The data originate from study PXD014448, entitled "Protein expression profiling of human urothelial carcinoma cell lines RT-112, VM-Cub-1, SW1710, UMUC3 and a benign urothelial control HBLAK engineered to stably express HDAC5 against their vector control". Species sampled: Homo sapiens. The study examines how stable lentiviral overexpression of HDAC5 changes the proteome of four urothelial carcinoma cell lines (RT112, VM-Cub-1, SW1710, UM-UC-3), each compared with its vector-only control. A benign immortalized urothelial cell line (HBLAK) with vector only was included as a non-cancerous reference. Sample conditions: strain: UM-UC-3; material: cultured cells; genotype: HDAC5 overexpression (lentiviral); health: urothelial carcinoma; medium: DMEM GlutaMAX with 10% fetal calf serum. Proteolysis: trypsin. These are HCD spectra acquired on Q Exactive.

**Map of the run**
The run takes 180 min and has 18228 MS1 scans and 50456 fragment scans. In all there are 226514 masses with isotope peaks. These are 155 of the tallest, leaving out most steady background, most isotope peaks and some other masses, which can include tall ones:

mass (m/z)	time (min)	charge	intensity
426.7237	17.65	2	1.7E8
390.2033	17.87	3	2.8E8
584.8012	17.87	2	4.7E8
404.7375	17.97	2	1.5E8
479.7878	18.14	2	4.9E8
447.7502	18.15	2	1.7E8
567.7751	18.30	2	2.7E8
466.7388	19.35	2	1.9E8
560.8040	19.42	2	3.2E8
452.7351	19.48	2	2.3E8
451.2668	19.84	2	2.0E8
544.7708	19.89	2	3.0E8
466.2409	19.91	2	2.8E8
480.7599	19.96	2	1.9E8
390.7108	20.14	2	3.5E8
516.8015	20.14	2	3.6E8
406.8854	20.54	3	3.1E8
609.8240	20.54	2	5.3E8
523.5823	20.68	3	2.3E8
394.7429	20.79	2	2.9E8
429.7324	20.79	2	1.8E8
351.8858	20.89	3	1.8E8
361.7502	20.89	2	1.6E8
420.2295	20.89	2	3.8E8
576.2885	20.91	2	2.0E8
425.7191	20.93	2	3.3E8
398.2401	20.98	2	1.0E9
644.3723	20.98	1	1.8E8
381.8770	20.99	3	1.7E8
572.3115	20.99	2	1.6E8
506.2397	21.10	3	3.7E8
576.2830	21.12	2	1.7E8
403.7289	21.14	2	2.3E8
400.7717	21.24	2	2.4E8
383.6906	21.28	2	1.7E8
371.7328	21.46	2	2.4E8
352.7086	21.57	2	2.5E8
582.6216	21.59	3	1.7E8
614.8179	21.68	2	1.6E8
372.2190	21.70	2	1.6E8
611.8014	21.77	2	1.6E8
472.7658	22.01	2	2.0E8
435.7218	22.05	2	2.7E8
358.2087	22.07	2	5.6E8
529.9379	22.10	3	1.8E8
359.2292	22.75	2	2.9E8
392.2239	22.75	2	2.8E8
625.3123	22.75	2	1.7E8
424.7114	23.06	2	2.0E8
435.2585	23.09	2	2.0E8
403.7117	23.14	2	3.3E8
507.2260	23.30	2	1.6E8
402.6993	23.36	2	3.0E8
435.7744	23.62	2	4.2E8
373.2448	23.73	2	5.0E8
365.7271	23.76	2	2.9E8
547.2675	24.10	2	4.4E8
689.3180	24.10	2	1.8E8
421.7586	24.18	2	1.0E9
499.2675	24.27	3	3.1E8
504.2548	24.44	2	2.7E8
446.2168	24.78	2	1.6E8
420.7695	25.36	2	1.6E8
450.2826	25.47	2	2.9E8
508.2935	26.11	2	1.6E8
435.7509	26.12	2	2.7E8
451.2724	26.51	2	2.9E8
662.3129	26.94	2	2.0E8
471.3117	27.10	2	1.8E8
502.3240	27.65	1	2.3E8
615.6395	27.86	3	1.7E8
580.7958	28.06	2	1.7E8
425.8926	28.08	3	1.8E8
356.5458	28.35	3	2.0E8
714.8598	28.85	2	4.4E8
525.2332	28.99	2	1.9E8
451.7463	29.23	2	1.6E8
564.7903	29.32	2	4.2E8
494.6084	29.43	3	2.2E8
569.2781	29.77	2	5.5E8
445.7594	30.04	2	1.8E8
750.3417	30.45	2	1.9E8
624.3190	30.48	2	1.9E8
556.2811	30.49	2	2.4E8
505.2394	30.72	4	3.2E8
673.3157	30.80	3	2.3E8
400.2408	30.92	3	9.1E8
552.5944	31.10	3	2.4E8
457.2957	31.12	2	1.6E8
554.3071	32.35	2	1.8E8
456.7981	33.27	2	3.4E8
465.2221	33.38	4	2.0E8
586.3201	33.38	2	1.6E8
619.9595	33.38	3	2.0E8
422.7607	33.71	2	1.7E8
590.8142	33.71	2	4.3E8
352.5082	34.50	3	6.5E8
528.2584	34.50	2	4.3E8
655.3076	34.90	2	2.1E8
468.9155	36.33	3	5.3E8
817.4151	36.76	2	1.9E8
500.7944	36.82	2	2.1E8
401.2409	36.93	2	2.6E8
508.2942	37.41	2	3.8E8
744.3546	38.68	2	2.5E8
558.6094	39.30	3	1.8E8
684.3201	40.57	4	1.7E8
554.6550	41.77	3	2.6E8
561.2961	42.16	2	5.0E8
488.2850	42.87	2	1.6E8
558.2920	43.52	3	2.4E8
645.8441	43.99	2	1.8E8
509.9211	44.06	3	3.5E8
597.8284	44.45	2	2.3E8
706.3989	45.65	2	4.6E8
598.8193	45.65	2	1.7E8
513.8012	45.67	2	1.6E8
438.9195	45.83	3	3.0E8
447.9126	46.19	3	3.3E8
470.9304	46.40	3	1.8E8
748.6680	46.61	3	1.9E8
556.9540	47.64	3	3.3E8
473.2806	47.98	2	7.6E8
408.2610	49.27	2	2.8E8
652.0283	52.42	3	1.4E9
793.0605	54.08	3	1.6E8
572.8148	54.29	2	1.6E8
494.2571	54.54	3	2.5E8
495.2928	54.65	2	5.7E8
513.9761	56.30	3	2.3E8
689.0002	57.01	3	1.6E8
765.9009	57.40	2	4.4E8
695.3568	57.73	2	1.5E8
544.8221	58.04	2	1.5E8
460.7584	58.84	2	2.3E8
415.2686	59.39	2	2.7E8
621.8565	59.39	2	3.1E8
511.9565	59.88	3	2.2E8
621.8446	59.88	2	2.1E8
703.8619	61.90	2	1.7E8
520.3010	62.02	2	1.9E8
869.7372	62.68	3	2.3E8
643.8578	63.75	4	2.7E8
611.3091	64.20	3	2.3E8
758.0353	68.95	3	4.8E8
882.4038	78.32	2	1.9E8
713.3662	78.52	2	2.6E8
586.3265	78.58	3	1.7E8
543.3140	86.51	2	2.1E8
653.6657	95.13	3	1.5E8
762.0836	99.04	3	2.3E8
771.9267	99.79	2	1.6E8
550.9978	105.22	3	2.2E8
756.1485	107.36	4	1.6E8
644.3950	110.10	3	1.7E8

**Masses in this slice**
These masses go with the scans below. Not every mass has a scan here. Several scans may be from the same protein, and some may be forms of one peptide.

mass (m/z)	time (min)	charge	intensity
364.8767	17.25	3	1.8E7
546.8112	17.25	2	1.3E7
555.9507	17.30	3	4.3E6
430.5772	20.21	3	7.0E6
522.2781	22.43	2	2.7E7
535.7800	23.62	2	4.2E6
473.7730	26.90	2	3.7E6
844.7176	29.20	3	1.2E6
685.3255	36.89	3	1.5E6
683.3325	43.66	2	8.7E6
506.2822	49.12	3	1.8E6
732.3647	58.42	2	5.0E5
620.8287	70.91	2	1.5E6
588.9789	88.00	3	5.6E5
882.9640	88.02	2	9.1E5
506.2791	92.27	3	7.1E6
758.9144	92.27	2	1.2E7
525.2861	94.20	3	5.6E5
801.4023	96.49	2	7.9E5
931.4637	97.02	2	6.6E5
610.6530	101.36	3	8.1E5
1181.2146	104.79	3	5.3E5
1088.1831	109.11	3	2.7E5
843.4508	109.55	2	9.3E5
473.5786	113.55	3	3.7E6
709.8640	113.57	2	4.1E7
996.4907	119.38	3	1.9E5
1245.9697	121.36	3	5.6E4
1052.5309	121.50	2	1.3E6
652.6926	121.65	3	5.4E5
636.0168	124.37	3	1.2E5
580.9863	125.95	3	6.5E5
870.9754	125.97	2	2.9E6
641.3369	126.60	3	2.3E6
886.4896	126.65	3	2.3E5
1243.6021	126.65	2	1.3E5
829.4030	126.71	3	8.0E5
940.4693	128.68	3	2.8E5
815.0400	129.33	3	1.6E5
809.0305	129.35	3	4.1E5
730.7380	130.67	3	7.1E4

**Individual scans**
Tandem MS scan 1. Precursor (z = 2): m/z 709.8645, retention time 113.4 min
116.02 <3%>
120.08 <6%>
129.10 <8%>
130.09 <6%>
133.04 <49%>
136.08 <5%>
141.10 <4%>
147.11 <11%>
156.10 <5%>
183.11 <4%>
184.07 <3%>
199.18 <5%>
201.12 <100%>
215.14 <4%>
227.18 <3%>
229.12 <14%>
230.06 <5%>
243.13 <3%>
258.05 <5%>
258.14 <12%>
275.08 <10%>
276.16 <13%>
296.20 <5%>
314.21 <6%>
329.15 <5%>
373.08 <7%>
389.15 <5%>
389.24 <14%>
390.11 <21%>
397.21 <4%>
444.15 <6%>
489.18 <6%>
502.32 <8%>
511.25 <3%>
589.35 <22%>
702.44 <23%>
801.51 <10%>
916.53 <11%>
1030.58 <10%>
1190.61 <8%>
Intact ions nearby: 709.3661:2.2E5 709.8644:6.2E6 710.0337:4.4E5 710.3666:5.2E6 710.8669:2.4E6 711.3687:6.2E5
First choice: DIC[Carbamidomethyl]NDVLSLLEK
How sure: high, 99%
Competing matches: none
From: 14-3-3 protein zeta/delta (YWHAZ, P63104)
Fragment ions: y(1)-H2O 129.10 | y(1)-NH3 130.09 | Imm-C(cam) 133.04 | y(1) 147.11 | int(LL-CO) 199.18 | a(2) 201.12 | int(LE-CO) 215.14 | int(LL) 227.18 | b(2) 229.12 | int(LE) 243.13 | y(2)-H2O 258.14 | int(C[Carbamidomethyl]N) 275.08 | y(2) 276.16 | int(LSL-H2O) 296.20 | int(LSL) 314.21 | int(NDV) 329.15 | b(3) 389.15 | y(3) 389.24 | int(C[Carbamidomethyl]ND) 390.11 | int(C[Carbamidomethyl]NDV) 489.18 | y(4) 502.32 | y(5) 589.35 | y(6) 702.44 | y(7) 801.51 | y(8) 916.53 | y(9) 1030.58 | y(10) 1190.61

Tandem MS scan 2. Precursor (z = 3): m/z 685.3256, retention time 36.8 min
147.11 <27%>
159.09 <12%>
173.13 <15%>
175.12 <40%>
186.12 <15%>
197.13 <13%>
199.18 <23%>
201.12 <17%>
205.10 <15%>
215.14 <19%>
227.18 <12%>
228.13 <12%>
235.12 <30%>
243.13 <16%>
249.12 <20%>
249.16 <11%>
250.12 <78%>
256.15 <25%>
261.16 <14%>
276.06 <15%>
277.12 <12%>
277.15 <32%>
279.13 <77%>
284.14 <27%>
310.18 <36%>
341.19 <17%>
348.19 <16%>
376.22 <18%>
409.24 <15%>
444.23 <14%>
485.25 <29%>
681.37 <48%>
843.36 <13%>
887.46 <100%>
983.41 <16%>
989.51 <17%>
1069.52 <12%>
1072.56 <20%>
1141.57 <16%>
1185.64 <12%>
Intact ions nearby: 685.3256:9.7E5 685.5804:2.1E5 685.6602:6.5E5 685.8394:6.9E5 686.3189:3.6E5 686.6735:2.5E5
First choice: [Carbamidomethyl]-GYPHLC[Carbamidomethyl]SIC[Carbamidomethyl]DLPVHSNK
How sure: very low, 15%
Competing matches: GYPH[Carbamidomethyl]LC[Carbamidomethyl]SIC[Carbamidomethyl]DLPVHSNK [very low, 10%]; another sequence or form [medium, 75%]
From: Matrin-3 (MATR3, P43243), if the peptide is right
Fragment ions (best match): y(1) 147.11 | a(2) 250.12 | y(2) 261.16 | y(6)^2+ 341.19 | y(3) 348.19 | y(4) 485.25 | y(6) 681.37 | y(9) 1069.52

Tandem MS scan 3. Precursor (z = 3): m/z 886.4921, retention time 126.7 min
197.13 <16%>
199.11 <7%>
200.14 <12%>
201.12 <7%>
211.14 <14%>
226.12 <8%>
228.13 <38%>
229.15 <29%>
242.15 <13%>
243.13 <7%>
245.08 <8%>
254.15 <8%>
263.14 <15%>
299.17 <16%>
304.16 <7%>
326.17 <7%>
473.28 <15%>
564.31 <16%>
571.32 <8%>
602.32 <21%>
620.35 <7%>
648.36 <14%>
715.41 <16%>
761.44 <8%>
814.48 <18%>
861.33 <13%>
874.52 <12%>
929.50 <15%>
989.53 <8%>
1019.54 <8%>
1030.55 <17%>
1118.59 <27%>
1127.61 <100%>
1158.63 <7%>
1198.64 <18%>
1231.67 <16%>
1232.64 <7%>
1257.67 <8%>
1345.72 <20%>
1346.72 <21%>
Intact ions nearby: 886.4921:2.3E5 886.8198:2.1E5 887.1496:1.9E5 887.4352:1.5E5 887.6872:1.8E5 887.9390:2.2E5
First choice: KGYWIILDELNLAPTDVLEALNR picked at isotope +1
How sure: fairly high, 90%
Competing matches: none
From: Midasin (MDN1, Q9NU22)
Fragment ions: int(PT) 199.11 | int(LN-CO) 200.14 | int(LN) 228.13 | int(EL) 243.13 | int(DE) 245.08 | int(NLA) 299.17 | y(4) 473.28 | y(10)^2+ 564.31 | y(5) 602.32 | b(5) 648.36 | y(6) 715.41 | b(6) 761.44 | y(7) 814.48 | b(7) 874.52 | y(8) 929.50 | b(8) 989.53 | b(18)-NH3^2+ 1019.54 | y(9) 1030.55 | b(9) 1118.59 | y(10) 1127.61 | y(11) 1198.64 | b(10) 1231.67 | b(22)-H2O^2+ 1232.64 | b(11) 1345.72 | b(11) M+1 1346.72

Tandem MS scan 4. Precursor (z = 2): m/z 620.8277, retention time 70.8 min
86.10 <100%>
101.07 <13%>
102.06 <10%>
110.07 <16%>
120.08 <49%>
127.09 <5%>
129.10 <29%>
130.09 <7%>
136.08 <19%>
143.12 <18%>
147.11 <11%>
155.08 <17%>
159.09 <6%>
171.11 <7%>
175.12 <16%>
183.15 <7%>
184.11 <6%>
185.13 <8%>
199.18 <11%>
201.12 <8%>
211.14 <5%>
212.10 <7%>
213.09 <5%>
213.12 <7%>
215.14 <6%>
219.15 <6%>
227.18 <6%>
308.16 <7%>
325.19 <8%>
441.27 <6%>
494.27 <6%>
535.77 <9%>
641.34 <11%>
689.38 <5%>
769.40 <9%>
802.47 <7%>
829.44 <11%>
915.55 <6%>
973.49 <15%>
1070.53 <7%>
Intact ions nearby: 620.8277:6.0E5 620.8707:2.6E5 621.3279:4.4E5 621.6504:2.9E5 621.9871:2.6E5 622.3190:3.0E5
First choice: VAPGFQFFATR
How sure: high, 99%
Competing matches: none
From: Midasin (MDN1, Q9NU22)
Fragment ions: Imm-Q 101.07 | Imm-F 120.08 | a(2) 143.12 | b(2) 171.11 | y(1) 175.12 | b(4) 325.19 | y(4) 494.27 | y(9)^2+ 535.77 | y(5) 641.34 | y(6) 769.40 | y(8) 973.49 | y(9) 1070.53

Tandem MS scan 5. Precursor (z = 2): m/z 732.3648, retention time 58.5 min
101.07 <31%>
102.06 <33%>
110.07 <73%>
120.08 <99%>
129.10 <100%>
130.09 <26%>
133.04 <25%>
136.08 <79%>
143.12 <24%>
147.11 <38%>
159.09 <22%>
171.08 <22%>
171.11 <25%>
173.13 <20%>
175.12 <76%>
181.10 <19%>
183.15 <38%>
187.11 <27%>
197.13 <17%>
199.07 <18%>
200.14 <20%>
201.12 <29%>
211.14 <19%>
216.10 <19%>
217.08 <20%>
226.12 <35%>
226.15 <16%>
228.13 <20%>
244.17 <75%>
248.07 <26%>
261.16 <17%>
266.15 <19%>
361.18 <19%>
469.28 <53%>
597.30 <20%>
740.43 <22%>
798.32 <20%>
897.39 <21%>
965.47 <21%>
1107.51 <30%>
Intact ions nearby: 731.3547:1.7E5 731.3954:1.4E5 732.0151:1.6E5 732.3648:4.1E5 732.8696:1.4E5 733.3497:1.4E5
First choice: C[Carbamidomethyl]SSEFLASLPQPK
How sure: fairly high, 90%
Competing matches: none
From: Sedoheptulokinase (SHPK, Q9UHJ6)
Fragment ions: Imm-Q 101.07 | Imm-E 102.06 | Imm-F 120.08 | y(1)-H2O 129.10 | y(1)-NH3 130.09 | a(1) 133.04 | y(1) 147.11 | y(2)-H2O 226.15 | y(2) 244.17 | b(2) 248.07 | y(4) 469.28 | y(7) 740.43

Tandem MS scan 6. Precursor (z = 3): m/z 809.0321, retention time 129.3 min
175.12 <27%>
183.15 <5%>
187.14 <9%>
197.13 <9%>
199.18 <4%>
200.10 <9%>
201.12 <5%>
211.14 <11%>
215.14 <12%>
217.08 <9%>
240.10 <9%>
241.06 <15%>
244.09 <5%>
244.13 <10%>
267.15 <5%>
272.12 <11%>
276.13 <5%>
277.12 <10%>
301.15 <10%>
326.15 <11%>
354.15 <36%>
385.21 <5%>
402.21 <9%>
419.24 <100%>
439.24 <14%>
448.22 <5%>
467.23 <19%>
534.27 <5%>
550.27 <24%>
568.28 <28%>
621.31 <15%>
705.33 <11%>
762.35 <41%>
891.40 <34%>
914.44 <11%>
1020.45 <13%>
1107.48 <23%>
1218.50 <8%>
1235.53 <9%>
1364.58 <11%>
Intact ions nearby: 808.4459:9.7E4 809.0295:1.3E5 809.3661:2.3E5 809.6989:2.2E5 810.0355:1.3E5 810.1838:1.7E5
First choice: C[Pyro-carbamidomethyl]PLLTAQFFEQSEEGGNDPFR
How sure: medium, 75%
Competing matches: another sequence or form [very low, 25%]
From: Glomulin (GLMN, Q92990), if the peptide is right
Fragment ions: y(1) 175.12 | int(PL-CO) 183.15 | int(LT-CO) 187.14 | int(LT-H2O) 197.13 | int(AQ) 200.10 | int(PL) 211.14 | int(LT) 215.14 | int(SE) 217.08 | b(2) 241.06 | int(EGG) 244.09 | int(QF) 276.13 | int(FE) 277.12 | int(TAQ) 301.15 | a(3) 326.15 | b(3) 354.15 | y(3)-NH3 402.21 | y(3) 419.24 | a(4) 439.24 | int(TAQF) 448.22 | b(4) 467.23 | y(4) 534.27 | b(5)-H2O 550.27 | b(5) 568.28 | b(6)-H2O 621.31 | y(6) 705.33 | y(7) 762.35 | y(8) 891.40 | b(8) 914.44 | y(9) 1020.45 | y(10) 1107.48 | y(11)-NH3 1218.50 | y(11) 1235.53 | y(12) 1364.58

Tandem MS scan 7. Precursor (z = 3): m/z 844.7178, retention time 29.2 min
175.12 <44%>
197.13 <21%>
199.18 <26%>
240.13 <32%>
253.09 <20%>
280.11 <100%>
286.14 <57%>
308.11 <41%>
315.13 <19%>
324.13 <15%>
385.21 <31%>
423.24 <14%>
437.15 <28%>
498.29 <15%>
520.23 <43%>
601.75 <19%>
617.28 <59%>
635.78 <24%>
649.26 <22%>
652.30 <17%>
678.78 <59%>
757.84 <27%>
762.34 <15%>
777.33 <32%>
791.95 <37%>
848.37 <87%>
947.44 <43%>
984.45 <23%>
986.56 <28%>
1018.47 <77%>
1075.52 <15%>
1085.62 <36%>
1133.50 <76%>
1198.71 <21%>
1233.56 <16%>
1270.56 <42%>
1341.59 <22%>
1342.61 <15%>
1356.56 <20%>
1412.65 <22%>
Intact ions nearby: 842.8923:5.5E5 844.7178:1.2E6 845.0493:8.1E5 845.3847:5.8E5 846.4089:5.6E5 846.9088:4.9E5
First choice: C[Carbamidomethyl]FEKNEAIQAAHDAVAQEGQC[Carbamidomethyl]R
How sure: high, 99%
Competing matches: none
From: Ubiquitin carboxyl-terminal hydrolase isozyme L1 (UCHL1, P09936)
Fragment ions: y(1) 175.12 | int(HD) 253.09 | a(2) 280.11 | int(DAV) 286.14 | b(2) 308.11 | int(NEA) 315.13 | int(AHD) 324.13 | b(3) 437.15 | y(4) 520.23 | y(11)^2+ 635.78 | b(13)^2+ 757.84 | y(14)-NH3^2+ 762.34 | y(6) 777.33 | y(7) 848.37 | y(8) 947.44 | y(18)^2+ 984.45 | y(9) 1018.47 | y(10) 1133.50 | y(11) 1270.56 | y(12) 1341.59

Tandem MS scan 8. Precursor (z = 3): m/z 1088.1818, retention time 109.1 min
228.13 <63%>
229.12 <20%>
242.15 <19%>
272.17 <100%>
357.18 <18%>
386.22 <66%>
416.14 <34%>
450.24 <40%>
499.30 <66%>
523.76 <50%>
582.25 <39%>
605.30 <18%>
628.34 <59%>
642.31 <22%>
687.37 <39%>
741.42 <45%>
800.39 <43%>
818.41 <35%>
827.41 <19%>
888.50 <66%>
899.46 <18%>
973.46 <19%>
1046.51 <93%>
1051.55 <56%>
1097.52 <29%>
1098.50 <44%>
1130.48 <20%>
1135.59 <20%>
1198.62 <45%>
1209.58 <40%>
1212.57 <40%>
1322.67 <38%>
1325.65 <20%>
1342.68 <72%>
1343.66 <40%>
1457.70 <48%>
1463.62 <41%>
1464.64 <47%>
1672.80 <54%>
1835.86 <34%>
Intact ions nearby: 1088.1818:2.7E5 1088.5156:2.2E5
First choice: INEGDLIAEVETDKATVGFESLEEC[Carbamidomethyl]YMAK picked at isotope +1
How sure: low, 60%
Competing matches: another sequence or form [low, 40%]
From: Dihydrolipoyllysine-residue acetyltransferase component of pyruvate dehydrogenase complex, mitochondrial (DLAT, P10515), if the peptide is right
Fragment ions: b(2) 228.13 | b(3) 357.18 | b(6) 642.31 | y(9) 1130.48 | y(12) 1463.62 | y(12) M+1 1464.64

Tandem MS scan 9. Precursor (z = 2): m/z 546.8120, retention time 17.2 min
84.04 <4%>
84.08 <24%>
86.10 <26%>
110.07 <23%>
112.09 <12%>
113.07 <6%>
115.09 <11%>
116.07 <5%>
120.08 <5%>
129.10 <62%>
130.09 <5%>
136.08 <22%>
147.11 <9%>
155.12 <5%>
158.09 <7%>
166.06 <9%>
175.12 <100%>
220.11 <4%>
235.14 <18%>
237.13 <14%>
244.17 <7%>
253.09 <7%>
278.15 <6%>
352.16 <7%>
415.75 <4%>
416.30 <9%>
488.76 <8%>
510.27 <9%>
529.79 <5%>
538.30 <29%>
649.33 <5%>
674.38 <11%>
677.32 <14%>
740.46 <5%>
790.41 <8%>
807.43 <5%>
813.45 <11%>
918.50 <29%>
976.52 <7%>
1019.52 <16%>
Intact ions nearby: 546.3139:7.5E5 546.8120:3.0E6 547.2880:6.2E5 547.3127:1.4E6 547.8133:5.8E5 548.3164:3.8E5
First choice: VYREELKR
How sure: high, 99%
Competing matches: none
From: Annexin A1 (ANXA1, P04083)
Fragment ions: Imm-E-H2O 84.04 | Imm-K-NH3 84.08 | Imm-L/I 86.10 | Imm-R-NH3 112.09 | Imm-Y 136.08 | y(1)-NH3 158.09 | y(1) 175.12 | a(2) 235.14 | y(6)^2+ 415.75 | y(3) 416.30 | y(7)-NH3^2+ 488.76 | precursor-NH3^2+ 538.30 | a(5) 649.33 | y(5) 674.38 | b(5) 677.32 | b(6) 790.41 | b(7) 918.50 | y(7)-NH3 976.52

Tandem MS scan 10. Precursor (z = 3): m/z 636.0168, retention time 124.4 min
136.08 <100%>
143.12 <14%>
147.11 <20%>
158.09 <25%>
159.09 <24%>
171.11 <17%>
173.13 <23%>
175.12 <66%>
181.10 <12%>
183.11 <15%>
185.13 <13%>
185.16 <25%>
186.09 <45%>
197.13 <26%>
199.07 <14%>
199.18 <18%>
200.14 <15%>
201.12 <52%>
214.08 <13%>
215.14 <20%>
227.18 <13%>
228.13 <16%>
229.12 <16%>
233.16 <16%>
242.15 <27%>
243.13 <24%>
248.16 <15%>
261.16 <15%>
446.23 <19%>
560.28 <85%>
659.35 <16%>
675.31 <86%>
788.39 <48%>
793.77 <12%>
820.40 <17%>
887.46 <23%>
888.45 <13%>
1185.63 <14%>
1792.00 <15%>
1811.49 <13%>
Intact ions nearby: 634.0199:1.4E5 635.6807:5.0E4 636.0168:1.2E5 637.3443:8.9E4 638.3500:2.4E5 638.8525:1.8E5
First choice: NANIFVIFVVLDNPSSR picked at isotope +1
How sure: high, 99%
Competing matches: none
From: Midasin (MDN1, Q9NU22)
Fragment ions: a(2) 158.09 | y(1) 175.12 | b(2) 186.09 | y(4) 446.23 | b(5) 560.28 | b(6) 659.35 | y(6) 675.31 | y(7) 788.39 | y(8) 887.46

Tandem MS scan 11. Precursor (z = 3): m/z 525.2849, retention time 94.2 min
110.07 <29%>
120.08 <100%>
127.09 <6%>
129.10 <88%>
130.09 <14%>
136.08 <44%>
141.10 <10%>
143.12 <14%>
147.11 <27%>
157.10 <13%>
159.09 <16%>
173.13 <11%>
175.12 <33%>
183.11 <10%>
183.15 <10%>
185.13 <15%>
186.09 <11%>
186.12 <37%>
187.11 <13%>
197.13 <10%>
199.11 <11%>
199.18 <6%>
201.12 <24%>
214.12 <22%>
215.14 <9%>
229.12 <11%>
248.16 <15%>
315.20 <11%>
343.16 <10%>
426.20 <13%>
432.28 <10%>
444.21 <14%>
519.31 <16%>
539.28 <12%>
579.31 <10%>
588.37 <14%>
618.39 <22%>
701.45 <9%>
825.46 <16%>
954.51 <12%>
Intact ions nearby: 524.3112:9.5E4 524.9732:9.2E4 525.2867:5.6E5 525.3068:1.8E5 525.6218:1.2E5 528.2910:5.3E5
First choice: [Carbamidomethyl]-GVETIANDVVSLATK
How sure: medium, 70%
Competing matches: another sequence or form [very low, 30%]
From: Dihydrolipoyllysine-residue acetyltransferase component of pyruvate dehydrogenase complex, mitochondrial (DLAT, P10515), if the peptide is right
Fragment ions: y(1)-H2O 129.10 | y(1)-NH3 130.09 | y(1) 147.11 | a(2) 186.12 | b(2) 214.12 | y(2) 248.16 | b(3) 343.16 | b(4)-H2O 426.20 | y(4) 432.28 | b(4) 444.21 | y(5) 519.31 | b(5)-H2O 539.28 | y(6) 618.39

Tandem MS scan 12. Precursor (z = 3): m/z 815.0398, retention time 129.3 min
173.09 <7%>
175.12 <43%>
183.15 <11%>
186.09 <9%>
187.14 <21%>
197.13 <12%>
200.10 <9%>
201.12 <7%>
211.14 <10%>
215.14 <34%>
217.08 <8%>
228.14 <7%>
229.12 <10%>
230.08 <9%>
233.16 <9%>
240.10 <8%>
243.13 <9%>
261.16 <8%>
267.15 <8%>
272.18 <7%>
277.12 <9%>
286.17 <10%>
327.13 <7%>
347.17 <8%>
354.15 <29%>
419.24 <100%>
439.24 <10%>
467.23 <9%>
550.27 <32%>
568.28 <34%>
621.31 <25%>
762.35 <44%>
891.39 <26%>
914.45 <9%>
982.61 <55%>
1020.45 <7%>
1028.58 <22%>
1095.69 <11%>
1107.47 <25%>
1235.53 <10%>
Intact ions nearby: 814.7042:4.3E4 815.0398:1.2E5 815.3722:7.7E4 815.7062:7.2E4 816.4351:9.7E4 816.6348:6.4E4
First choice: C[Carbamidomethyl]PLLTAQFFEQSEEGGNDPFR picked at isotope +1
How sure: fairly high, 90%
Competing matches: none
From: Glomulin (GLMN, Q92990)
Fragment ions: y(1) 175.12 | int(LTA) 286.17 | int(NDP) 327.13 | int(AQF) 347.17 | y(3) 419.24 | y(7) 762.35 | y(8) 891.39 | b(8)-NH3 914.45 | y(10) 1107.47 | y(11) 1235.53

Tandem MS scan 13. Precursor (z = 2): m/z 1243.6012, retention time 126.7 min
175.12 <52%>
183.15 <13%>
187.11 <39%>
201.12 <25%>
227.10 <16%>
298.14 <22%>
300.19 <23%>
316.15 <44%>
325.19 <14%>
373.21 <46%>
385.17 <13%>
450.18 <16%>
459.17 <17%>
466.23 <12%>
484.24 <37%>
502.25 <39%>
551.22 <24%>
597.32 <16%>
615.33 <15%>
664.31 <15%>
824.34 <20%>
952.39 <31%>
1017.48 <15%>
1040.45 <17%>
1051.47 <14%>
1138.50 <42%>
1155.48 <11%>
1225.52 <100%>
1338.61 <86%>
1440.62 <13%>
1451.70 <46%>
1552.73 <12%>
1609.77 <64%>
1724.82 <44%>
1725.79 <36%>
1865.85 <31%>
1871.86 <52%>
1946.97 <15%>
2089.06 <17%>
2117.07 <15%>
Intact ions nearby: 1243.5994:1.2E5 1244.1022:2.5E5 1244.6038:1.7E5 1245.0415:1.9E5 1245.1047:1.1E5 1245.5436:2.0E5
First choice: SVISDIFDGTIISSVQC[Carbamidomethyl]LTC[Carbamidomethyl]DR
How sure: high, 99%
Competing matches: none
From: Ubiquitin carboxyl-terminal hydrolase 33 (USP33, Q8TEY7)
Fragment ions: y(1) 175.12 | b(2) 187.11 | int(IS) 201.12 | int(ISD-H2O) 298.14 | b(3) 300.19 | int(ISD) 316.15 | y(3) 450.18 | b(5)-H2O 484.24 | b(5) 502.25 | y(4) 551.22 | b(6)-H2O 597.32 | b(6) 615.33 | y(5) 664.31 | y(6) 824.34 | y(7) 952.39 | b(10)-H2O 1017.48 | y(8) 1051.47 | y(9) 1138.50 | y(10) 1225.52 | y(11) 1338.61 | y(12) 1451.70 | y(13) 1552.73 | y(14) 1609.77 | y(16) 1871.86

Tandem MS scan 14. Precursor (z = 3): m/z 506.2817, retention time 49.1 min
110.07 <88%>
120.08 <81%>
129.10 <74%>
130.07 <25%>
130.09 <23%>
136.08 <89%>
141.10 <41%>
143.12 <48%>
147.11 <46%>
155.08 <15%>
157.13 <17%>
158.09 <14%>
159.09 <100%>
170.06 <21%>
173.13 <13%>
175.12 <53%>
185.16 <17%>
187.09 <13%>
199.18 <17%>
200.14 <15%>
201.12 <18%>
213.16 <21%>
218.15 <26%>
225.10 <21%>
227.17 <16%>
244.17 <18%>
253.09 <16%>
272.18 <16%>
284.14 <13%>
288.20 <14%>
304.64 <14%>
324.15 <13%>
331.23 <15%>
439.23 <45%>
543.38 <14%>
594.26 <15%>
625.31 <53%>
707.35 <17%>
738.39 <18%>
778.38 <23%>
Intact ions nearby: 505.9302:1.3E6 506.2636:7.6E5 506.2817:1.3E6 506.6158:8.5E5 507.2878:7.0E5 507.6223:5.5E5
First choice: DHSHTPWIVIIAK
How sure: fairly high, 90%
Competing matches: none
From: NEDD8-activating enzyme E1 regulatory subunit (NAE1, Q13564)
Fragment ions: Imm-H 110.07 | y(1)-H2O 129.10 | y(1)-NH3 130.09 | y(1) 147.11 | Imm-W 159.09 | y(2)-H2O 200.14 | y(2)-NH3 201.12 | y(2) 218.15 | a(2) 225.10 | b(2) 253.09 | y(3) 331.23 | y(5) 543.38
Probable second peptide in the scan: NLHGDGIALWYTR, 3+, precursor 505.93. Ions: y(1) 175.12 | y(3) 439.23 | b(6) 594.26 | y(4) 625.31 | b(7) 707.35 | y(5) 738.39 | b(8) 778.38

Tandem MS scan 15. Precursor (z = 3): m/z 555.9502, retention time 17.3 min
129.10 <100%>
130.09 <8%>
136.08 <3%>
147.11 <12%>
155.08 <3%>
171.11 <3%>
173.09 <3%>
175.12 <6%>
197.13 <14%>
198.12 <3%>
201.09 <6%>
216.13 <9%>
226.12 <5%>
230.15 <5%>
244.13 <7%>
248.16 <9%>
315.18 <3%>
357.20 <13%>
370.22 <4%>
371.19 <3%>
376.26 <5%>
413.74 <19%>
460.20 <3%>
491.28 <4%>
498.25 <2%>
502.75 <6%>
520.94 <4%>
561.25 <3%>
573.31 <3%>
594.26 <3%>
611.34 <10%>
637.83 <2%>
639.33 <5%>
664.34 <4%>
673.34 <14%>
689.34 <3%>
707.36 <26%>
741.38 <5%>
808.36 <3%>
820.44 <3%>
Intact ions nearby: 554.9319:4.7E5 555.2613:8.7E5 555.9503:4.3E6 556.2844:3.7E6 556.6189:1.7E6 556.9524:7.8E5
First choice: SKAELM[Carbamidomethyl]EISEDKTK
How sure: very low, 35%
Competing matches: [Carbamidomethyl]-SKAELMEISEDKTK [very low, 25%]; SKAE[Carbamidomethyl]LMEISEDKTK [very low, 5%]; SKAELME[Carbamidomethyl]ISEDKTK [very low, 5%]; another sequence or form [very low, 30%]
From: Lupus La protein (SSB, P05455), if the peptide is right
Fragment ions (best match): y(1)-H2O 129.10 | y(1)-NH3 130.09 | y(1) 147.11 | b(2)-H2O 198.12 | b(2) 216.13 | y(2)-H2O 230.15 | y(2) 248.16 | y(3) 376.26 | y(4) 491.28 | y(6)-H2O 689.34 | y(6) 707.36 | y(7) 820.44

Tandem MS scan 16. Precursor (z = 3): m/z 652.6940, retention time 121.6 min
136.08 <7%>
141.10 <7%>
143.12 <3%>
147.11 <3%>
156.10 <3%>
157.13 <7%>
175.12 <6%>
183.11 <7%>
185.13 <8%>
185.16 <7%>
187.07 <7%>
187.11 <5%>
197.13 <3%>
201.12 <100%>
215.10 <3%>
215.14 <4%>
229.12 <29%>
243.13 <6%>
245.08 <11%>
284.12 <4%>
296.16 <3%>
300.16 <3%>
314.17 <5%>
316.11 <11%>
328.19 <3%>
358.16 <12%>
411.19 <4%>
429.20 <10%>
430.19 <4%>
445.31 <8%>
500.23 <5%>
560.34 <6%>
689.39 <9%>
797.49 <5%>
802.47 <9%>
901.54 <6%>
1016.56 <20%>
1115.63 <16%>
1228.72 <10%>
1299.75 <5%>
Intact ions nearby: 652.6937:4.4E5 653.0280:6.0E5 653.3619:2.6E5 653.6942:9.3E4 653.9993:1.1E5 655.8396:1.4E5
First choice: DLADELALVDVIEDK[Carbamidomethyl]LK
How sure: medium, 65%
Competing matches: another sequence or form [very low, 35%]
From: L-lactate dehydrogenase A chain (LDHA, P00338), if the peptide is right
Fragment ions: y(1) 147.11 | int(LA-CO) 157.13 | int(LA) 185.13 | int(AD) 187.07 | int(VD-CO) 187.11 | a(2) 201.12 | int(VD) 215.10 | int(EL-CO) 215.14 | b(2) 229.12 | int(EL) 243.13 | int(DE) 245.08 | int(ELA-H2O) 296.16 | b(3) 300.16 | int(ELA) 314.17 | int(ADE) 316.11 | int(LVD) 328.19 | int(DEL) 358.16 | int(LADE) 429.20 | int(EDK[Carbamidomethyl]) 430.19 | y(3) 445.31 | y(4) 560.34 | y(5) 689.39 | y(6) 802.47 | y(7) 901.54 | y(8) 1016.56 | y(9) 1115.63 | y(10) 1228.72 | y(11) 1299.75

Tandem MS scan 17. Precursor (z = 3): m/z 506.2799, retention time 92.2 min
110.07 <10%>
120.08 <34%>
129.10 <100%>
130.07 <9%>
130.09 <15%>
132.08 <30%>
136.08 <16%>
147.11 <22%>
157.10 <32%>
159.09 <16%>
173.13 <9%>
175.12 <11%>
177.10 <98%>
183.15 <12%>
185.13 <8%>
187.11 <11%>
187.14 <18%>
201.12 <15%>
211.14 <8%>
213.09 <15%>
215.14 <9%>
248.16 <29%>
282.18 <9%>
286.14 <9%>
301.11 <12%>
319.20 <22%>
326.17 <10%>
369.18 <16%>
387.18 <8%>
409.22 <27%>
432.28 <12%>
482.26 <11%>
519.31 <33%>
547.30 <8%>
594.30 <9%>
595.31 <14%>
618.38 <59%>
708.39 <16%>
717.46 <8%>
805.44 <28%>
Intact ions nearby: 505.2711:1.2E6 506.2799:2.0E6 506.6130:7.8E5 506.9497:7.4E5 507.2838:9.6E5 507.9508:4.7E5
First choice: GVETIANDVVSLATK
How sure: high, 99%
Competing matches: none
From: Dihydrolipoyllysine-residue acetyltransferase component of pyruvate dehydrogenase complex, mitochondrial (DLAT, P10515)
Fragment ions: a(2) 129.10 | y(1)-NH3 130.09 | y(1) 147.11 | b(2) 157.10 | int(SL-CO) 173.13 | int(IA) 185.13 | int(VS) 187.11 | int(TI-CO) 187.14 | int(SL) 201.12 | int(TI) 215.14 | y(2) 248.16 | b(3) 286.14 | int(AND) 301.11 | y(3) 319.20 | b(4)-H2O 369.18 | b(4) 387.18 | y(4) 432.28 | b(5)-H2O 482.26 | y(5) 519.31 | y(6) 618.38

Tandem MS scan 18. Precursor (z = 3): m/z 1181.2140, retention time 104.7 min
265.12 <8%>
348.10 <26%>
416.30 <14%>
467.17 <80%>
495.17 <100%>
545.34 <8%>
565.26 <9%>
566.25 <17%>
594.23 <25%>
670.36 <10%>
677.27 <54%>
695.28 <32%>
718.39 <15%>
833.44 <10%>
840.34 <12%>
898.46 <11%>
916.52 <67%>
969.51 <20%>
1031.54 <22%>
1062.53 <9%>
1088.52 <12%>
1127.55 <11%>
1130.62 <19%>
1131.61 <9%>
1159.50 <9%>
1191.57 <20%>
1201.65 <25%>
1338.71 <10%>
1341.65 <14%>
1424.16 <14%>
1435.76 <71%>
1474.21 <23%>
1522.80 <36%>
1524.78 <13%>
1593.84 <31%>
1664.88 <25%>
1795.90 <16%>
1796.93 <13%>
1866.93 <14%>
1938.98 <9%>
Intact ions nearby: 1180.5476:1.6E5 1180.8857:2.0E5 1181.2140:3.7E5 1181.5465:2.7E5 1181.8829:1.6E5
First choice: YDDM[Oxidation]AAC[Carbamidomethyl]MKSVTEQGAELSNEERNLLSVAYK picked at isotope +3
How sure: very low, 20%
Competing matches: YDDMAAC[Carbamidomethyl]M[Oxidation]KSVTEQGAELSNEERNLLSVAYK picked at isotope +3 [very low, 15%]; another sequence or form [medium, 65%]
From: 14-3-3 protein zeta/delta (YWHAZ, P63104), if the peptide is right
Fragment ions (best match): b(12)^2+ 695.28 | y(12)^2+ 718.39 | y(12) 1435.76 | y(13) 1522.80

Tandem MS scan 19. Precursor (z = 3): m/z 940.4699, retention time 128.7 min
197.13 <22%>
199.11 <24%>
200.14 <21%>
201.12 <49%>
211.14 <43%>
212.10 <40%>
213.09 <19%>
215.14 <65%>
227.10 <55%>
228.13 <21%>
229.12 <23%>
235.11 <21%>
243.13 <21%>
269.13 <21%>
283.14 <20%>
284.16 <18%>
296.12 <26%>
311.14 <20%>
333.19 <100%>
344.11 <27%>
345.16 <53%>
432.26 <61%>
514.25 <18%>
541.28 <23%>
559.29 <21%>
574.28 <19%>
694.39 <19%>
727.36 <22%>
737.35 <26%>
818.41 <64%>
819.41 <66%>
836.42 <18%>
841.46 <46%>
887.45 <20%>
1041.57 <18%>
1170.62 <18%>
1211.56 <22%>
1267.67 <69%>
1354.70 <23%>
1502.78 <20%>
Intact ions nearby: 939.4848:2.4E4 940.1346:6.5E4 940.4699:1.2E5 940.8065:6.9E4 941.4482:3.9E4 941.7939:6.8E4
First choice: TLC[Carbamidomethyl]ALWQGSQTAFSPESLFYVVWK picked at isotope +1
How sure: fairly high, 85%
Competing matches: another sequence or form [very low, 15%]
From: Ubiquitin carboxyl-terminal hydrolase 3 (USP3, Q9Y6I4)
Fragment ions: b(2)-H2O 197.13 | b(2) 215.14 | y(2) 333.19 | int(LC[Carbamidomethyl]A) 345.16 | y(3) 432.26 | b(5)-H2O 541.28 | b(5) 559.29 | int(PESLF) 574.28 | y(5) 694.39 | b(6)-H2O 727.36 | int(PESLFY) 737.35 | y(6) 841.46 | y(8) 1041.57 | y(9) 1170.62 | y(10) 1267.67 | y(11) 1354.70

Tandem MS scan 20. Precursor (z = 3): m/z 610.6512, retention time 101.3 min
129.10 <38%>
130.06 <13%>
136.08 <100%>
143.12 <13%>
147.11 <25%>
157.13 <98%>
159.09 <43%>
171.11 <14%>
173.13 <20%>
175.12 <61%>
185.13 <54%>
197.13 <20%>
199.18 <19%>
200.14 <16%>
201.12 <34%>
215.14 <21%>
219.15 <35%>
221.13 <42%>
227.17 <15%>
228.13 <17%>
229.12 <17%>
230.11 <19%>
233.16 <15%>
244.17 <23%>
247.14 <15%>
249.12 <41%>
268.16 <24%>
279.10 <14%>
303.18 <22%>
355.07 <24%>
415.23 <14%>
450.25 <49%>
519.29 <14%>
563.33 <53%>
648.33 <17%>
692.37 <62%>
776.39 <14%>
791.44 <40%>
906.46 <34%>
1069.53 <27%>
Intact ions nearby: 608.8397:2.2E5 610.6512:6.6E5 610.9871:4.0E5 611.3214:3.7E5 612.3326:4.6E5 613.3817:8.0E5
First choice: AITFVTQYDVELFQR
How sure: high, 99%
Competing matches: none
From: Probable ATP-dependent RNA helicase DDX47 (DDX47, Q9H0S4)
Fragment ions: Imm-Y 136.08 | a(2) 157.13 | int(VT-CO) 173.13 | y(1) 175.12 | b(2) 185.13 | int(IT-H2O) 197.13 | int(VT) 201.12 | int(IT) 215.14 | int(FV-CO) 219.15 | int(TF-CO) 221.13 | int(VE) 229.12 | int(TQ) 230.11 | int(FV) 247.14 | int(TF) 249.12 | b(3)-H2O 268.16 | int(YD) 279.10 | y(2) 303.18 | b(4)-H2O 415.23 | y(3) 450.25 | y(4) 563.33 | y(5) 692.37 | y(6) 791.44 | y(7) 906.46 | y(8) 1069.53

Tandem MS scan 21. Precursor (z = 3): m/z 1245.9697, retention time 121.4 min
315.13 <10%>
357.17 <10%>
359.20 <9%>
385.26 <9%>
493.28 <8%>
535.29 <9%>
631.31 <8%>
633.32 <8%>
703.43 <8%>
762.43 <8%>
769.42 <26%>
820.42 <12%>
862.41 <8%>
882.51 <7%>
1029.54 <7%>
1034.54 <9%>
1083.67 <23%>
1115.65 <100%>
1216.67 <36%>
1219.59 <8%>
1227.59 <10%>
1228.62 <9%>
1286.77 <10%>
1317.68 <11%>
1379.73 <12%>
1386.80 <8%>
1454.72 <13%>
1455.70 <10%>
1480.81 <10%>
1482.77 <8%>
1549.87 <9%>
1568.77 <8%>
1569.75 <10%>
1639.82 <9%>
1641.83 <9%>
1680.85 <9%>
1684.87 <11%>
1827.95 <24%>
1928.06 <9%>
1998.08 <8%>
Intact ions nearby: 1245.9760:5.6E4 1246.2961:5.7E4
First choice: VGAGLHNLGNTC[Carbamidomethyl]FLNATIQC[Carbamidomethyl]LTYTPPLANYLLSK picked at isotope +1
How sure: medium, 65%
Competing matches: VGAGLHNLGNTC[Carbamidomethyl]FLNATIQ[Deamidated]C[Carbamidomethyl]LTYTPPLANYLLSK [very low, 15%]; VGAGLHNLGNTC[Carbamidomethyl]FLN[Deamidated]ATIQC[Carbamidomethyl]LTYTPPLANYLLSK [very low, 5%]
From: Ubiquitin carboxyl-terminal hydrolase 36 (USP36, Q9P275)
Fragment ions (best match): int(PPLAN) 493.28 | b(6) 535.29 | b(8) 762.43 | b(16)^2+ 820.42 | b(17)-NH3^2+ 862.41 | b(11) 1034.54 | y(10) 1115.65 | y(11) 1216.67 | b(14) 1454.72 | b(27)-NH3^2+ 1455.70 | y(13) 1480.81 | b(15) 1568.77 | b(16) 1639.82

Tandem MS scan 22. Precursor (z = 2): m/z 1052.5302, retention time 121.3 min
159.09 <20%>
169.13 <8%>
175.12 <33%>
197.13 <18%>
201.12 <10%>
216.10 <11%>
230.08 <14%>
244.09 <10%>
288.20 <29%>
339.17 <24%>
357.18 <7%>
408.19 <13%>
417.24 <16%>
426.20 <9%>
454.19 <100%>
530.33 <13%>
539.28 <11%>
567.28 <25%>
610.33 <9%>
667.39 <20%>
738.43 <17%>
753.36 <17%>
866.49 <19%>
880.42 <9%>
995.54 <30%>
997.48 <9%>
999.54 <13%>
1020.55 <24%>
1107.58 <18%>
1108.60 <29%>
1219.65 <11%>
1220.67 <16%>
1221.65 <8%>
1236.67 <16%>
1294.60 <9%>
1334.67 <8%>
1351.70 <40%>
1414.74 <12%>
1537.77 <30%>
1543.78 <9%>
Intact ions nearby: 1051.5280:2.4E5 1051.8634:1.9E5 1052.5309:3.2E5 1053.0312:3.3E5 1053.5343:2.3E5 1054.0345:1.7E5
First choice: [Gln->pyro-Glu]-QLNDLWDQIEQAHLELR
How sure: high, 99%
Competing matches: none
From: Cell division cycle 5-like protein (CDC5L, Q99459)
Fragment ions: Imm-W 159.09 | y(1) 175.12 | a(2) 197.13 | int(DQ-CO) 216.10 | int(ND) 230.08 | int(DQ) 244.09 | y(2) 288.20 | b(3) 339.17 | int(DQI) 357.18 | y(3) 417.24 | a(4) 426.20 | b(4) 454.19 | y(4) 530.33 | a(5) 539.28 | b(5) 567.28 | y(10)-NH3^2+ 610.33 | y(5) 667.39 | y(6) 738.43 | b(6) 753.36 | y(7) 866.49 | y(8) 995.54 | y(10)-NH3 1219.65 | y(10) 1236.67 | y(11)-NH3 1334.67 | y(11) 1351.70 | y(12) 1537.77

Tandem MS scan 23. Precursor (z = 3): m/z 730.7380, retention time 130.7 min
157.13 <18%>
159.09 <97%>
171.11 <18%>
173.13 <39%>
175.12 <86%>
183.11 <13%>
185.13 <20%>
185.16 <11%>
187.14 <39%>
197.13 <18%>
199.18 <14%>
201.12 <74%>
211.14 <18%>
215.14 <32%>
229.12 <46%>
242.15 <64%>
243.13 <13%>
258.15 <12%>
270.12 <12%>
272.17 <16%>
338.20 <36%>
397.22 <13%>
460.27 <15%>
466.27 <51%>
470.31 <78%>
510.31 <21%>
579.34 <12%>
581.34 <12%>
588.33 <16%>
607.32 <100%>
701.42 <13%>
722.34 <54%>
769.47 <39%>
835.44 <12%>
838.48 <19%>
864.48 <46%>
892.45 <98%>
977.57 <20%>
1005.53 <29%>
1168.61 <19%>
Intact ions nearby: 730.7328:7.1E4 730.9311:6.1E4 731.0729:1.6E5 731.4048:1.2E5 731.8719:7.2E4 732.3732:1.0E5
First choice: ALPLWLSLQYLGLDGFVER
How sure: high, 99%
Competing matches: none
From: Pyridoxal-dependent decarboxylase domain-containing protein 1 (PDXDC1, Q6P996) (or a close relative)
Fragment ions: a(2) 157.13 | Imm-W 159.09 | y(1) 175.12 | b(2) 185.13 | int(PLW) 397.22 | int(LPLW) 510.31 | b(5) 581.34 | y(5) 607.32 | y(6) 722.34 | y(7) 835.44 | y(8) 892.45 | y(9) 1005.53

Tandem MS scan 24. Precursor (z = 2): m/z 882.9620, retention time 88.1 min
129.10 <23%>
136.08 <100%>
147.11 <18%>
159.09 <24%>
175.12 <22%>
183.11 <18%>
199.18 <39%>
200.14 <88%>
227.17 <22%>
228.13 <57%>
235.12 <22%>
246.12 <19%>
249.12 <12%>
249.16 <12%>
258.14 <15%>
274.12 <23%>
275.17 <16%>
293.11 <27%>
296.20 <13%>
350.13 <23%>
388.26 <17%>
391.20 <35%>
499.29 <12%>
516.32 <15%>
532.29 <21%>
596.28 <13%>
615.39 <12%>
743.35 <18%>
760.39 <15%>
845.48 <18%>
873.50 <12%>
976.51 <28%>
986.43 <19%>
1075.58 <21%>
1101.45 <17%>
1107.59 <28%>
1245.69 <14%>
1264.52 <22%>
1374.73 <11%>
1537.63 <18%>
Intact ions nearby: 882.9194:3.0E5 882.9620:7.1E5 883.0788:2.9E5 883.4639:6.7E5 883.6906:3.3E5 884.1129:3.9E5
First choice: NLYEGLVMTEVQIQK
How sure: high, 99%
Competing matches: none
From: GrpE protein homolog 1, mitochondrial (GRPEL1, Q9HAV7)
Fragment ions: y(1)-H2O 129.10 | Imm-Y 136.08 | y(1) 147.11 | a(2) 200.14 | b(2) 228.13 | y(2)-NH3 258.14 | y(2) 275.17 | int(YE) 293.11 | int(YEG) 350.13 | y(3) 388.26 | b(3) 391.20 | y(4)-NH3 499.29 | y(4) 516.32 | y(5) 615.39 | y(13)-H2O^2+ 760.39 | y(7) 845.48 | y(8) 976.51 | y(9) 1075.58 | y(11) 1245.69 | y(12) 1374.73

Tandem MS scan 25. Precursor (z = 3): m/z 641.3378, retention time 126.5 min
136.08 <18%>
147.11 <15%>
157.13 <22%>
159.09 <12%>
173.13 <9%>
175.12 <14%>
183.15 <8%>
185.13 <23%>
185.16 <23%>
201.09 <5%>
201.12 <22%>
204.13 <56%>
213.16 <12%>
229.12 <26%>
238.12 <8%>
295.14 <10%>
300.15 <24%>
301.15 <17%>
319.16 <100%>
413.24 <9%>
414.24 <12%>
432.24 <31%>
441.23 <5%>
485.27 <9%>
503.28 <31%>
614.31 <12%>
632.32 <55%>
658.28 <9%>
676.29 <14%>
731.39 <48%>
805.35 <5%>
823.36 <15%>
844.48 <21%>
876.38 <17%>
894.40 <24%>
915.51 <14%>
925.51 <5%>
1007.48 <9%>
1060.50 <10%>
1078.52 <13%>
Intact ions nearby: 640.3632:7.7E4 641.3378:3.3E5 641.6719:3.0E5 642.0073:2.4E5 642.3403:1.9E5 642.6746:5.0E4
First choice: GPGTSFEFALAIVEALN[Deamidated]GK
How sure: high, 99%
Competing matches: none
From: Parkinson disease protein 7 (PARK7, Q99497)
Fragment ions: y(1) 147.11 | int(AL-CO) 157.13 | int(AL) 185.13 | int(IV-CO) 185.16 | int(EA) 201.09 | int(VE-CO) 201.12 | y(2) 204.13 | int(IV) 213.16 | int(VE) 229.12 | b(4)-H2O 295.14 | int(VEA) 300.15 | y(3)-H2O 301.15 | y(3) 319.16 | int(AIVE) 413.24 | y(4)-H2O 414.24 | y(4) 432.24 | y(5) 503.28 | y(6)-H2O 614.31 | y(6) 632.32 | b(7)-H2O 658.28 | b(7) 676.29 | y(7) 731.39 | b(8)-H2O 805.35 | b(8) 823.36 | y(8) 844.48 | b(9) 894.40 | y(9) 915.51 | b(10) 1007.48 | b(11) 1078.52

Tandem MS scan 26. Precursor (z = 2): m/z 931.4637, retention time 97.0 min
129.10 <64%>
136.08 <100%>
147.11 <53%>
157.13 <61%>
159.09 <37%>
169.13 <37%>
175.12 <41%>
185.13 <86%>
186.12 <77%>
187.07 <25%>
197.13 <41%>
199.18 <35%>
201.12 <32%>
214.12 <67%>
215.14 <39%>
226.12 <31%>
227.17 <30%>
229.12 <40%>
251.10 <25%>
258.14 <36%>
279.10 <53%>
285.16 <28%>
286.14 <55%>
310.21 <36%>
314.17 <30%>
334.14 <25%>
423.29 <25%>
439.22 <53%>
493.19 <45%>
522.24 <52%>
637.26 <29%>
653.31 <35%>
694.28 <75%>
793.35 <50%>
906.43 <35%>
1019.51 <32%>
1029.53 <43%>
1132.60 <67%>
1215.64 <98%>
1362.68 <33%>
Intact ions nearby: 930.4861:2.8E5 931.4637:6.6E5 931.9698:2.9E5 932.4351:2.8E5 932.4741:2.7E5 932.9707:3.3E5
First choice: ALEFGEPVLLVGDTGC[Carbamidomethyl]GK
How sure: fairly high, 90%
Competing matches: none
From: Midasin (MDN1, Q9NU22)
Fragment ions: y(1)-H2O 129.10 | y(1) 147.11 | a(2) 157.13 | b(2) 185.13 | y(2)-H2O 186.12 | int(PVL) 310.21 | b(3) 314.17 | int(EFG) 334.14 | int(PVLL) 423.29 | y(5) 522.24 | y(6) 637.26 | y(7) 694.28 | y(8) 793.35 | y(9) 906.43 | y(10) 1019.51 | y(12) 1215.64

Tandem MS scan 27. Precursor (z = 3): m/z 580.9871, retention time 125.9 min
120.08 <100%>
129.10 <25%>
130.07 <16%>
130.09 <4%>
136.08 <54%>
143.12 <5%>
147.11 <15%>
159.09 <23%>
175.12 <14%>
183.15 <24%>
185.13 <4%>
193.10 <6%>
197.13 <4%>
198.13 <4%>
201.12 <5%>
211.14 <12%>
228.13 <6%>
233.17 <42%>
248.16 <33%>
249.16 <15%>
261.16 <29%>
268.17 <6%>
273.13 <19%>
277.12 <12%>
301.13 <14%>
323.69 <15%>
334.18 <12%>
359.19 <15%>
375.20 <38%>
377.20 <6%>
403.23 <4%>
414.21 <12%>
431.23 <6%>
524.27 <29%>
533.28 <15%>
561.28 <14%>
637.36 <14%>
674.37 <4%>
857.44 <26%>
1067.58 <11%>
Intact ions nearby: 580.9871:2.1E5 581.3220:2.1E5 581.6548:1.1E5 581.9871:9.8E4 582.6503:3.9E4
First choice: FLNWIPLGYIFETK
How sure: high, 99%
Competing matches: none
From: Exportin-1 (XPO1, O14980)
Fragment ions: Imm-F 120.08 | y(1)-H2O 129.10 | y(1)-NH3 130.09 | Imm-Y 136.08 | y(1) 147.11 | Imm-W 159.09 | int(IP-CO) 183.15 | int(IP) 211.14 | int(LN) 228.13 | a(2) 233.17 | y(2) 248.16 | b(2) 261.16 | int(PLG) 268.17 | int(NW-CO) 273.13 | int(FE) 277.12 | int(NW) 301.13 | int(LGY) 334.18 | y(3)-H2O 359.19 | b(3) 375.20 | y(3) 377.20 | int(LNW) 414.21 | int(PLGY) 431.23 | y(4) 524.27 | a(4) 533.28 | b(4) 561.28 | y(5) 637.36 | b(5) 674.37 | y(7) 857.44 | y(9) 1067.58

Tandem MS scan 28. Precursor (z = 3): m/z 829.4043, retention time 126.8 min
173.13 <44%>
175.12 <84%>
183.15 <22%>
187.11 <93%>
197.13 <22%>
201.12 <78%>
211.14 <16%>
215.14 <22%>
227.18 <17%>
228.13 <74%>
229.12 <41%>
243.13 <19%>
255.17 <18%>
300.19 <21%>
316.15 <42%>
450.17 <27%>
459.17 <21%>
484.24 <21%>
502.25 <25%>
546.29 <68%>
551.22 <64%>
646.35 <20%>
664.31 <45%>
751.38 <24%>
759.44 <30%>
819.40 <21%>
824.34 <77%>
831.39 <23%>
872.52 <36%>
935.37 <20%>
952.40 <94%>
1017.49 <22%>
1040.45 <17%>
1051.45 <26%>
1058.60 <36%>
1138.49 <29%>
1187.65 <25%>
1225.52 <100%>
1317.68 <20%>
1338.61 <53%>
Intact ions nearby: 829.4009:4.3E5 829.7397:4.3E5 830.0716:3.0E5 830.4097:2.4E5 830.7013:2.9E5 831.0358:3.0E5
Same neutral mass as scan 13, at another charge and at about the same time. The peaks in common include scan 13's y(4), y(5), y(6), y(7), y(8), y(9), y(10) and y(11).
First choice: SVISDIFDGTIISSVQC[Carbamidomethyl]LTC[Carbamidomethyl]DR
How sure: high, 99%
Competing matches: none
From: Ubiquitin carboxyl-terminal hydrolase 33 (USP33, Q8TEY7)
Fragment ions: int(IS-CO) 173.13 | y(1) 175.12 | b(2) 187.11 | int(TI-H2O) 197.13 | int(IS) 201.12 | int(TI) 215.14 | int(II) 227.18 | int(VQ) 228.13 | int(DI) 229.12 | b(3) 300.19 | int(ISD) 316.15 | y(3) 450.17 | b(5)-H2O 484.24 | b(5) 502.25 | y(4) 551.22 | y(5) 664.31 | y(6) 824.34 | y(7)-NH3 935.37 | y(7) 952.40 | b(10)-H2O 1017.49 | y(8) 1051.45 | y(9) 1138.49 | y(10) 1225.52 | y(11) 1338.61

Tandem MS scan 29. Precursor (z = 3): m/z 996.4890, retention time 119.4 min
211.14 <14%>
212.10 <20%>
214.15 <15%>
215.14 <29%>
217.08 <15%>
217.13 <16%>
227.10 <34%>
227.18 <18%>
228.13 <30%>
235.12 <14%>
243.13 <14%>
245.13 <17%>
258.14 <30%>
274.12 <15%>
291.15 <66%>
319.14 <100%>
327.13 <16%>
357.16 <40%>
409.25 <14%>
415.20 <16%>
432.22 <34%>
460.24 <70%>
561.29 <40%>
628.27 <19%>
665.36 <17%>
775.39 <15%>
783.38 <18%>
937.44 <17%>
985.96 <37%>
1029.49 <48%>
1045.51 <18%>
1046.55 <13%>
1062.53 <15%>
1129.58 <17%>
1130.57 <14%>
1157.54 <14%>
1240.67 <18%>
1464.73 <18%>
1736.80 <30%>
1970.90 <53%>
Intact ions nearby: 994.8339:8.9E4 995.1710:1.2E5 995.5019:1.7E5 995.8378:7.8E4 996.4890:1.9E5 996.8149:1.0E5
First choice: [Carbamidomethyl]-NFLIEPFVPHSQAEEFYVC[Carbamidomethyl]IYATR
How sure: very low, 25%
Competing matches: another sequence or form [medium, 75%]
From: ATP-citrate synthase (ACLY, P53396), if the peptide is right
Fragment ions: a(2) 291.15 | b(2) 319.14 | b(3)-NH3 415.20 | b(3) 432.22 | y(6) 783.38 | y(15)^2+ 937.44 | y(16)^2+ 985.96 | y(8) 1045.51 | y(19)^2+ 1157.54 | y(14) 1736.80 | y(16) 1970.90

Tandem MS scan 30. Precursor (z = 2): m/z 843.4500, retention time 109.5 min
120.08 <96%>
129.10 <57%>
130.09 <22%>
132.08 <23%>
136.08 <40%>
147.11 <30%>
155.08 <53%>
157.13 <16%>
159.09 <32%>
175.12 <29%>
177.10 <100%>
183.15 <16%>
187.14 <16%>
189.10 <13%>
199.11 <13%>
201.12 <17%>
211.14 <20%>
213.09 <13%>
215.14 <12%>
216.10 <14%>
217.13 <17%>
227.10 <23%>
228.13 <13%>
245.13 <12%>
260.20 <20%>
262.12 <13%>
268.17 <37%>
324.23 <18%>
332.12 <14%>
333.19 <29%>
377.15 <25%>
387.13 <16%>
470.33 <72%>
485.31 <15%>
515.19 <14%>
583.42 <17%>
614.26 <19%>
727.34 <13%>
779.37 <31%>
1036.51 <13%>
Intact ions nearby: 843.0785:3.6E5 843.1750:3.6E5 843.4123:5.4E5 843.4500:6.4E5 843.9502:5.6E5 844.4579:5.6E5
First choice: [Carbamidomethyl]-FGDPEC[Carbamidomethyl]QVILPLLK
How sure: very low, 35%
Competing matches: another sequence or form [medium, 65%]
From: Trifunctional purine biosynthetic protein adenosine-3 (GART, P22102), if the peptide is right
Fragment ions: Imm-F 120.08 | y(1)-H2O 129.10 | y(1)-NH3 130.09 | y(1) 147.11 | a(1) 177.10 | y(2) 260.20 | b(2) 262.12 | int(ILP) 324.23 | b(3) 377.15 | int(PEC[Carbamidomethyl]) 387.13 | y(4) 470.33 | int(PEC[Carbamidomethyl]Q) 515.19 | y(5) 583.42

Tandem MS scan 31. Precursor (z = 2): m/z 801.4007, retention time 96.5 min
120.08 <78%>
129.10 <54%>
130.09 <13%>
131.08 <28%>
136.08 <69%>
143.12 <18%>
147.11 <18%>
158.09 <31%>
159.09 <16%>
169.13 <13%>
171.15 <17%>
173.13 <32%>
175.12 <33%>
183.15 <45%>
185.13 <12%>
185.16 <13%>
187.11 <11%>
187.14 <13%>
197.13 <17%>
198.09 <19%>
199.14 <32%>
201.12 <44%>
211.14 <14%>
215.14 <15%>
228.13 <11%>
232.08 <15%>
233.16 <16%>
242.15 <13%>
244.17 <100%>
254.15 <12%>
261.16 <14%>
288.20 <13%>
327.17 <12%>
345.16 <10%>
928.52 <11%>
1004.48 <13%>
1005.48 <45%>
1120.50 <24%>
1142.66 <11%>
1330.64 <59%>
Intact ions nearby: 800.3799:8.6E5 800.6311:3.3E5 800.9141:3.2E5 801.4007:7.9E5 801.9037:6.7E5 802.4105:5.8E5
First choice: [Carbamidomethyl]-TIPIDGNFFTYTR
How sure: very low, 35%
Competing matches: another sequence or form [medium, 65%]
From: Aldehyde dehydrogenase 1A1 (ALDH1A1, P00352), if the peptide is right
Fragment ions: Imm-F 120.08 | a(1) 131.08 | Imm-Y 136.08 | y(1)-NH3 158.09 | y(1) 175.12 | int(IP-CO) 183.15 | int(IP) 211.14 | a(2) 244.17 | b(2)-H2O 254.15 | y(8) 1005.48 | y(9) 1120.50 | y(11) 1330.64

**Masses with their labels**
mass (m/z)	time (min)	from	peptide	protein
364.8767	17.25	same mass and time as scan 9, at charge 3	VYREELKR	ANXA1
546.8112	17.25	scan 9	VYREELKR	ANXA1
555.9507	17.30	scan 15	SKAELM[Carbamidomethyl]EISEDKTK (only a guess)	SSB, if the peptide is right
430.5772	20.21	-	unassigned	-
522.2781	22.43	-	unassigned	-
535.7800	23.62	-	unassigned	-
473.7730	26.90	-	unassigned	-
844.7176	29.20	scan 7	C[Carbamidomethyl]FEKNEAIQAAHDAVAQEGQC[Carbamidomethyl]R	UCHL1
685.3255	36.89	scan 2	[Carbamidomethyl]-GYPHLC[Carbamidomethyl]SIC[Carbamidomethyl]DLPVHSNK (only a guess)	MATR3, if the peptide is right
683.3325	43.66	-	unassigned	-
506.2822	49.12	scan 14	DHSHTPWIVIIAK	NAE1
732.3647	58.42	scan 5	C[Carbamidomethyl]SSEFLASLPQPK	SHPK
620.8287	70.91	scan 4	VAPGFQFFATR	MDN1
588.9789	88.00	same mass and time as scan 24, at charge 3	NLYEGLVMTEVQIQK	GRPEL1
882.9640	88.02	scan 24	NLYEGLVMTEVQIQK	GRPEL1
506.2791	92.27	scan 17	GVETIANDVVSLATK	DLAT
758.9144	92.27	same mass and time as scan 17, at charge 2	GVETIANDVVSLATK	DLAT
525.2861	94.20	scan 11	[Carbamidomethyl]-GVETIANDVVSLATK (uncertain)	DLAT, if the peptide is right
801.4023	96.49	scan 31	[Carbamidomethyl]-TIPIDGNFFTYTR (only a guess)	ALDH1A1, if the peptide is right
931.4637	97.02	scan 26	ALEFGEPVLLVGDTGC[Carbamidomethyl]GK	MDN1
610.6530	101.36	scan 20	AITFVTQYDVELFQR	DDX47
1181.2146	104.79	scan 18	YDDM[Oxidation]AAC[Carbamidomethyl]MKSVTEQGAELSNEERNLLSVAYK picked at isotope +3 (only a guess)	YWHAZ, if the peptide is right
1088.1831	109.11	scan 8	INEGDLIAEVETDKATVGFESLEEC[Carbamidomethyl]YMAK picked at isotope +1 (uncertain)	DLAT, if the peptide is right
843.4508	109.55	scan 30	[Carbamidomethyl]-FGDPEC[Carbamidomethyl]QVILPLLK (only a guess)	GART, if the peptide is right
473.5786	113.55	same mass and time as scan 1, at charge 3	DIC[Carbamidomethyl]NDVLSLLEK	YWHAZ
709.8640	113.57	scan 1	DIC[Carbamidomethyl]NDVLSLLEK	YWHAZ
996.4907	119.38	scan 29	[Carbamidomethyl]-NFLIEPFVPHSQAEEFYVC[Carbamidomethyl]IYATR (only a guess)	ACLY, if the peptide is right
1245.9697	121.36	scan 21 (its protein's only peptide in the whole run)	VGAGLHNLGNTC[Carbamidomethyl]FLNATIQC[Carbamidomethyl]LTYTPPLANYLLSK picked at isotope +1 (uncertain)	USP36 (rests on one peptide)
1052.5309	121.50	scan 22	[Gln->pyro-Glu]-QLNDLWDQIEQAHLELR	CDC5L
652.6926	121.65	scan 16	DLADELALVDVIEDK[Carbamidomethyl]LK (uncertain)	LDHA, if the peptide is right
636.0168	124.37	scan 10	NANIFVIFVVLDNPSSR picked at isotope +1	MDN1
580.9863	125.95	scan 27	FLNWIPLGYIFETK	XPO1
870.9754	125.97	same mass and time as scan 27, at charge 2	FLNWIPLGYIFETK	XPO1
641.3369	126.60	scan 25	GPGTSFEFALAIVEALN[Deamidated]GK	PARK7
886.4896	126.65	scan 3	KGYWIILDELNLAPTDVLEALNR picked at isotope +1	MDN1
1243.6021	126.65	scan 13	SVISDIFDGTIISSVQC[Carbamidomethyl]LTC[Carbamidomethyl]DR	USP33
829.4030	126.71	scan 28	SVISDIFDGTIISSVQC[Carbamidomethyl]LTC[Carbamidomethyl]DR	USP33
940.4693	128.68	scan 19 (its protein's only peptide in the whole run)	TLC[Carbamidomethyl]ALWQGSQTAFSPESLFYVVWK picked at isotope +1	USP3 (rests on one peptide)
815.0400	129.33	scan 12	C[Carbamidomethyl]PLLTAQFFEQSEEGGNDPFR picked at isotope +1	GLMN
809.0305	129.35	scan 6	C[Pyro-carbamidomethyl]PLLTAQFFEQSEEGGNDPFR (uncertain)	GLMN, if the peptide is right
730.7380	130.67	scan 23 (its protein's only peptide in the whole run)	ALPLWLSLQYLGLDGFVER	PDXDC1 (or a close relative) (rests on one peptide)

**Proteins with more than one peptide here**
- Scans 3, 4, 10 and 26: 4 peptides of Midasin (MDN1, Q9NU22). These scans cover residues 434-444, 1144-1166, 1379-1396 and 5518-5534 of its 5596 residues.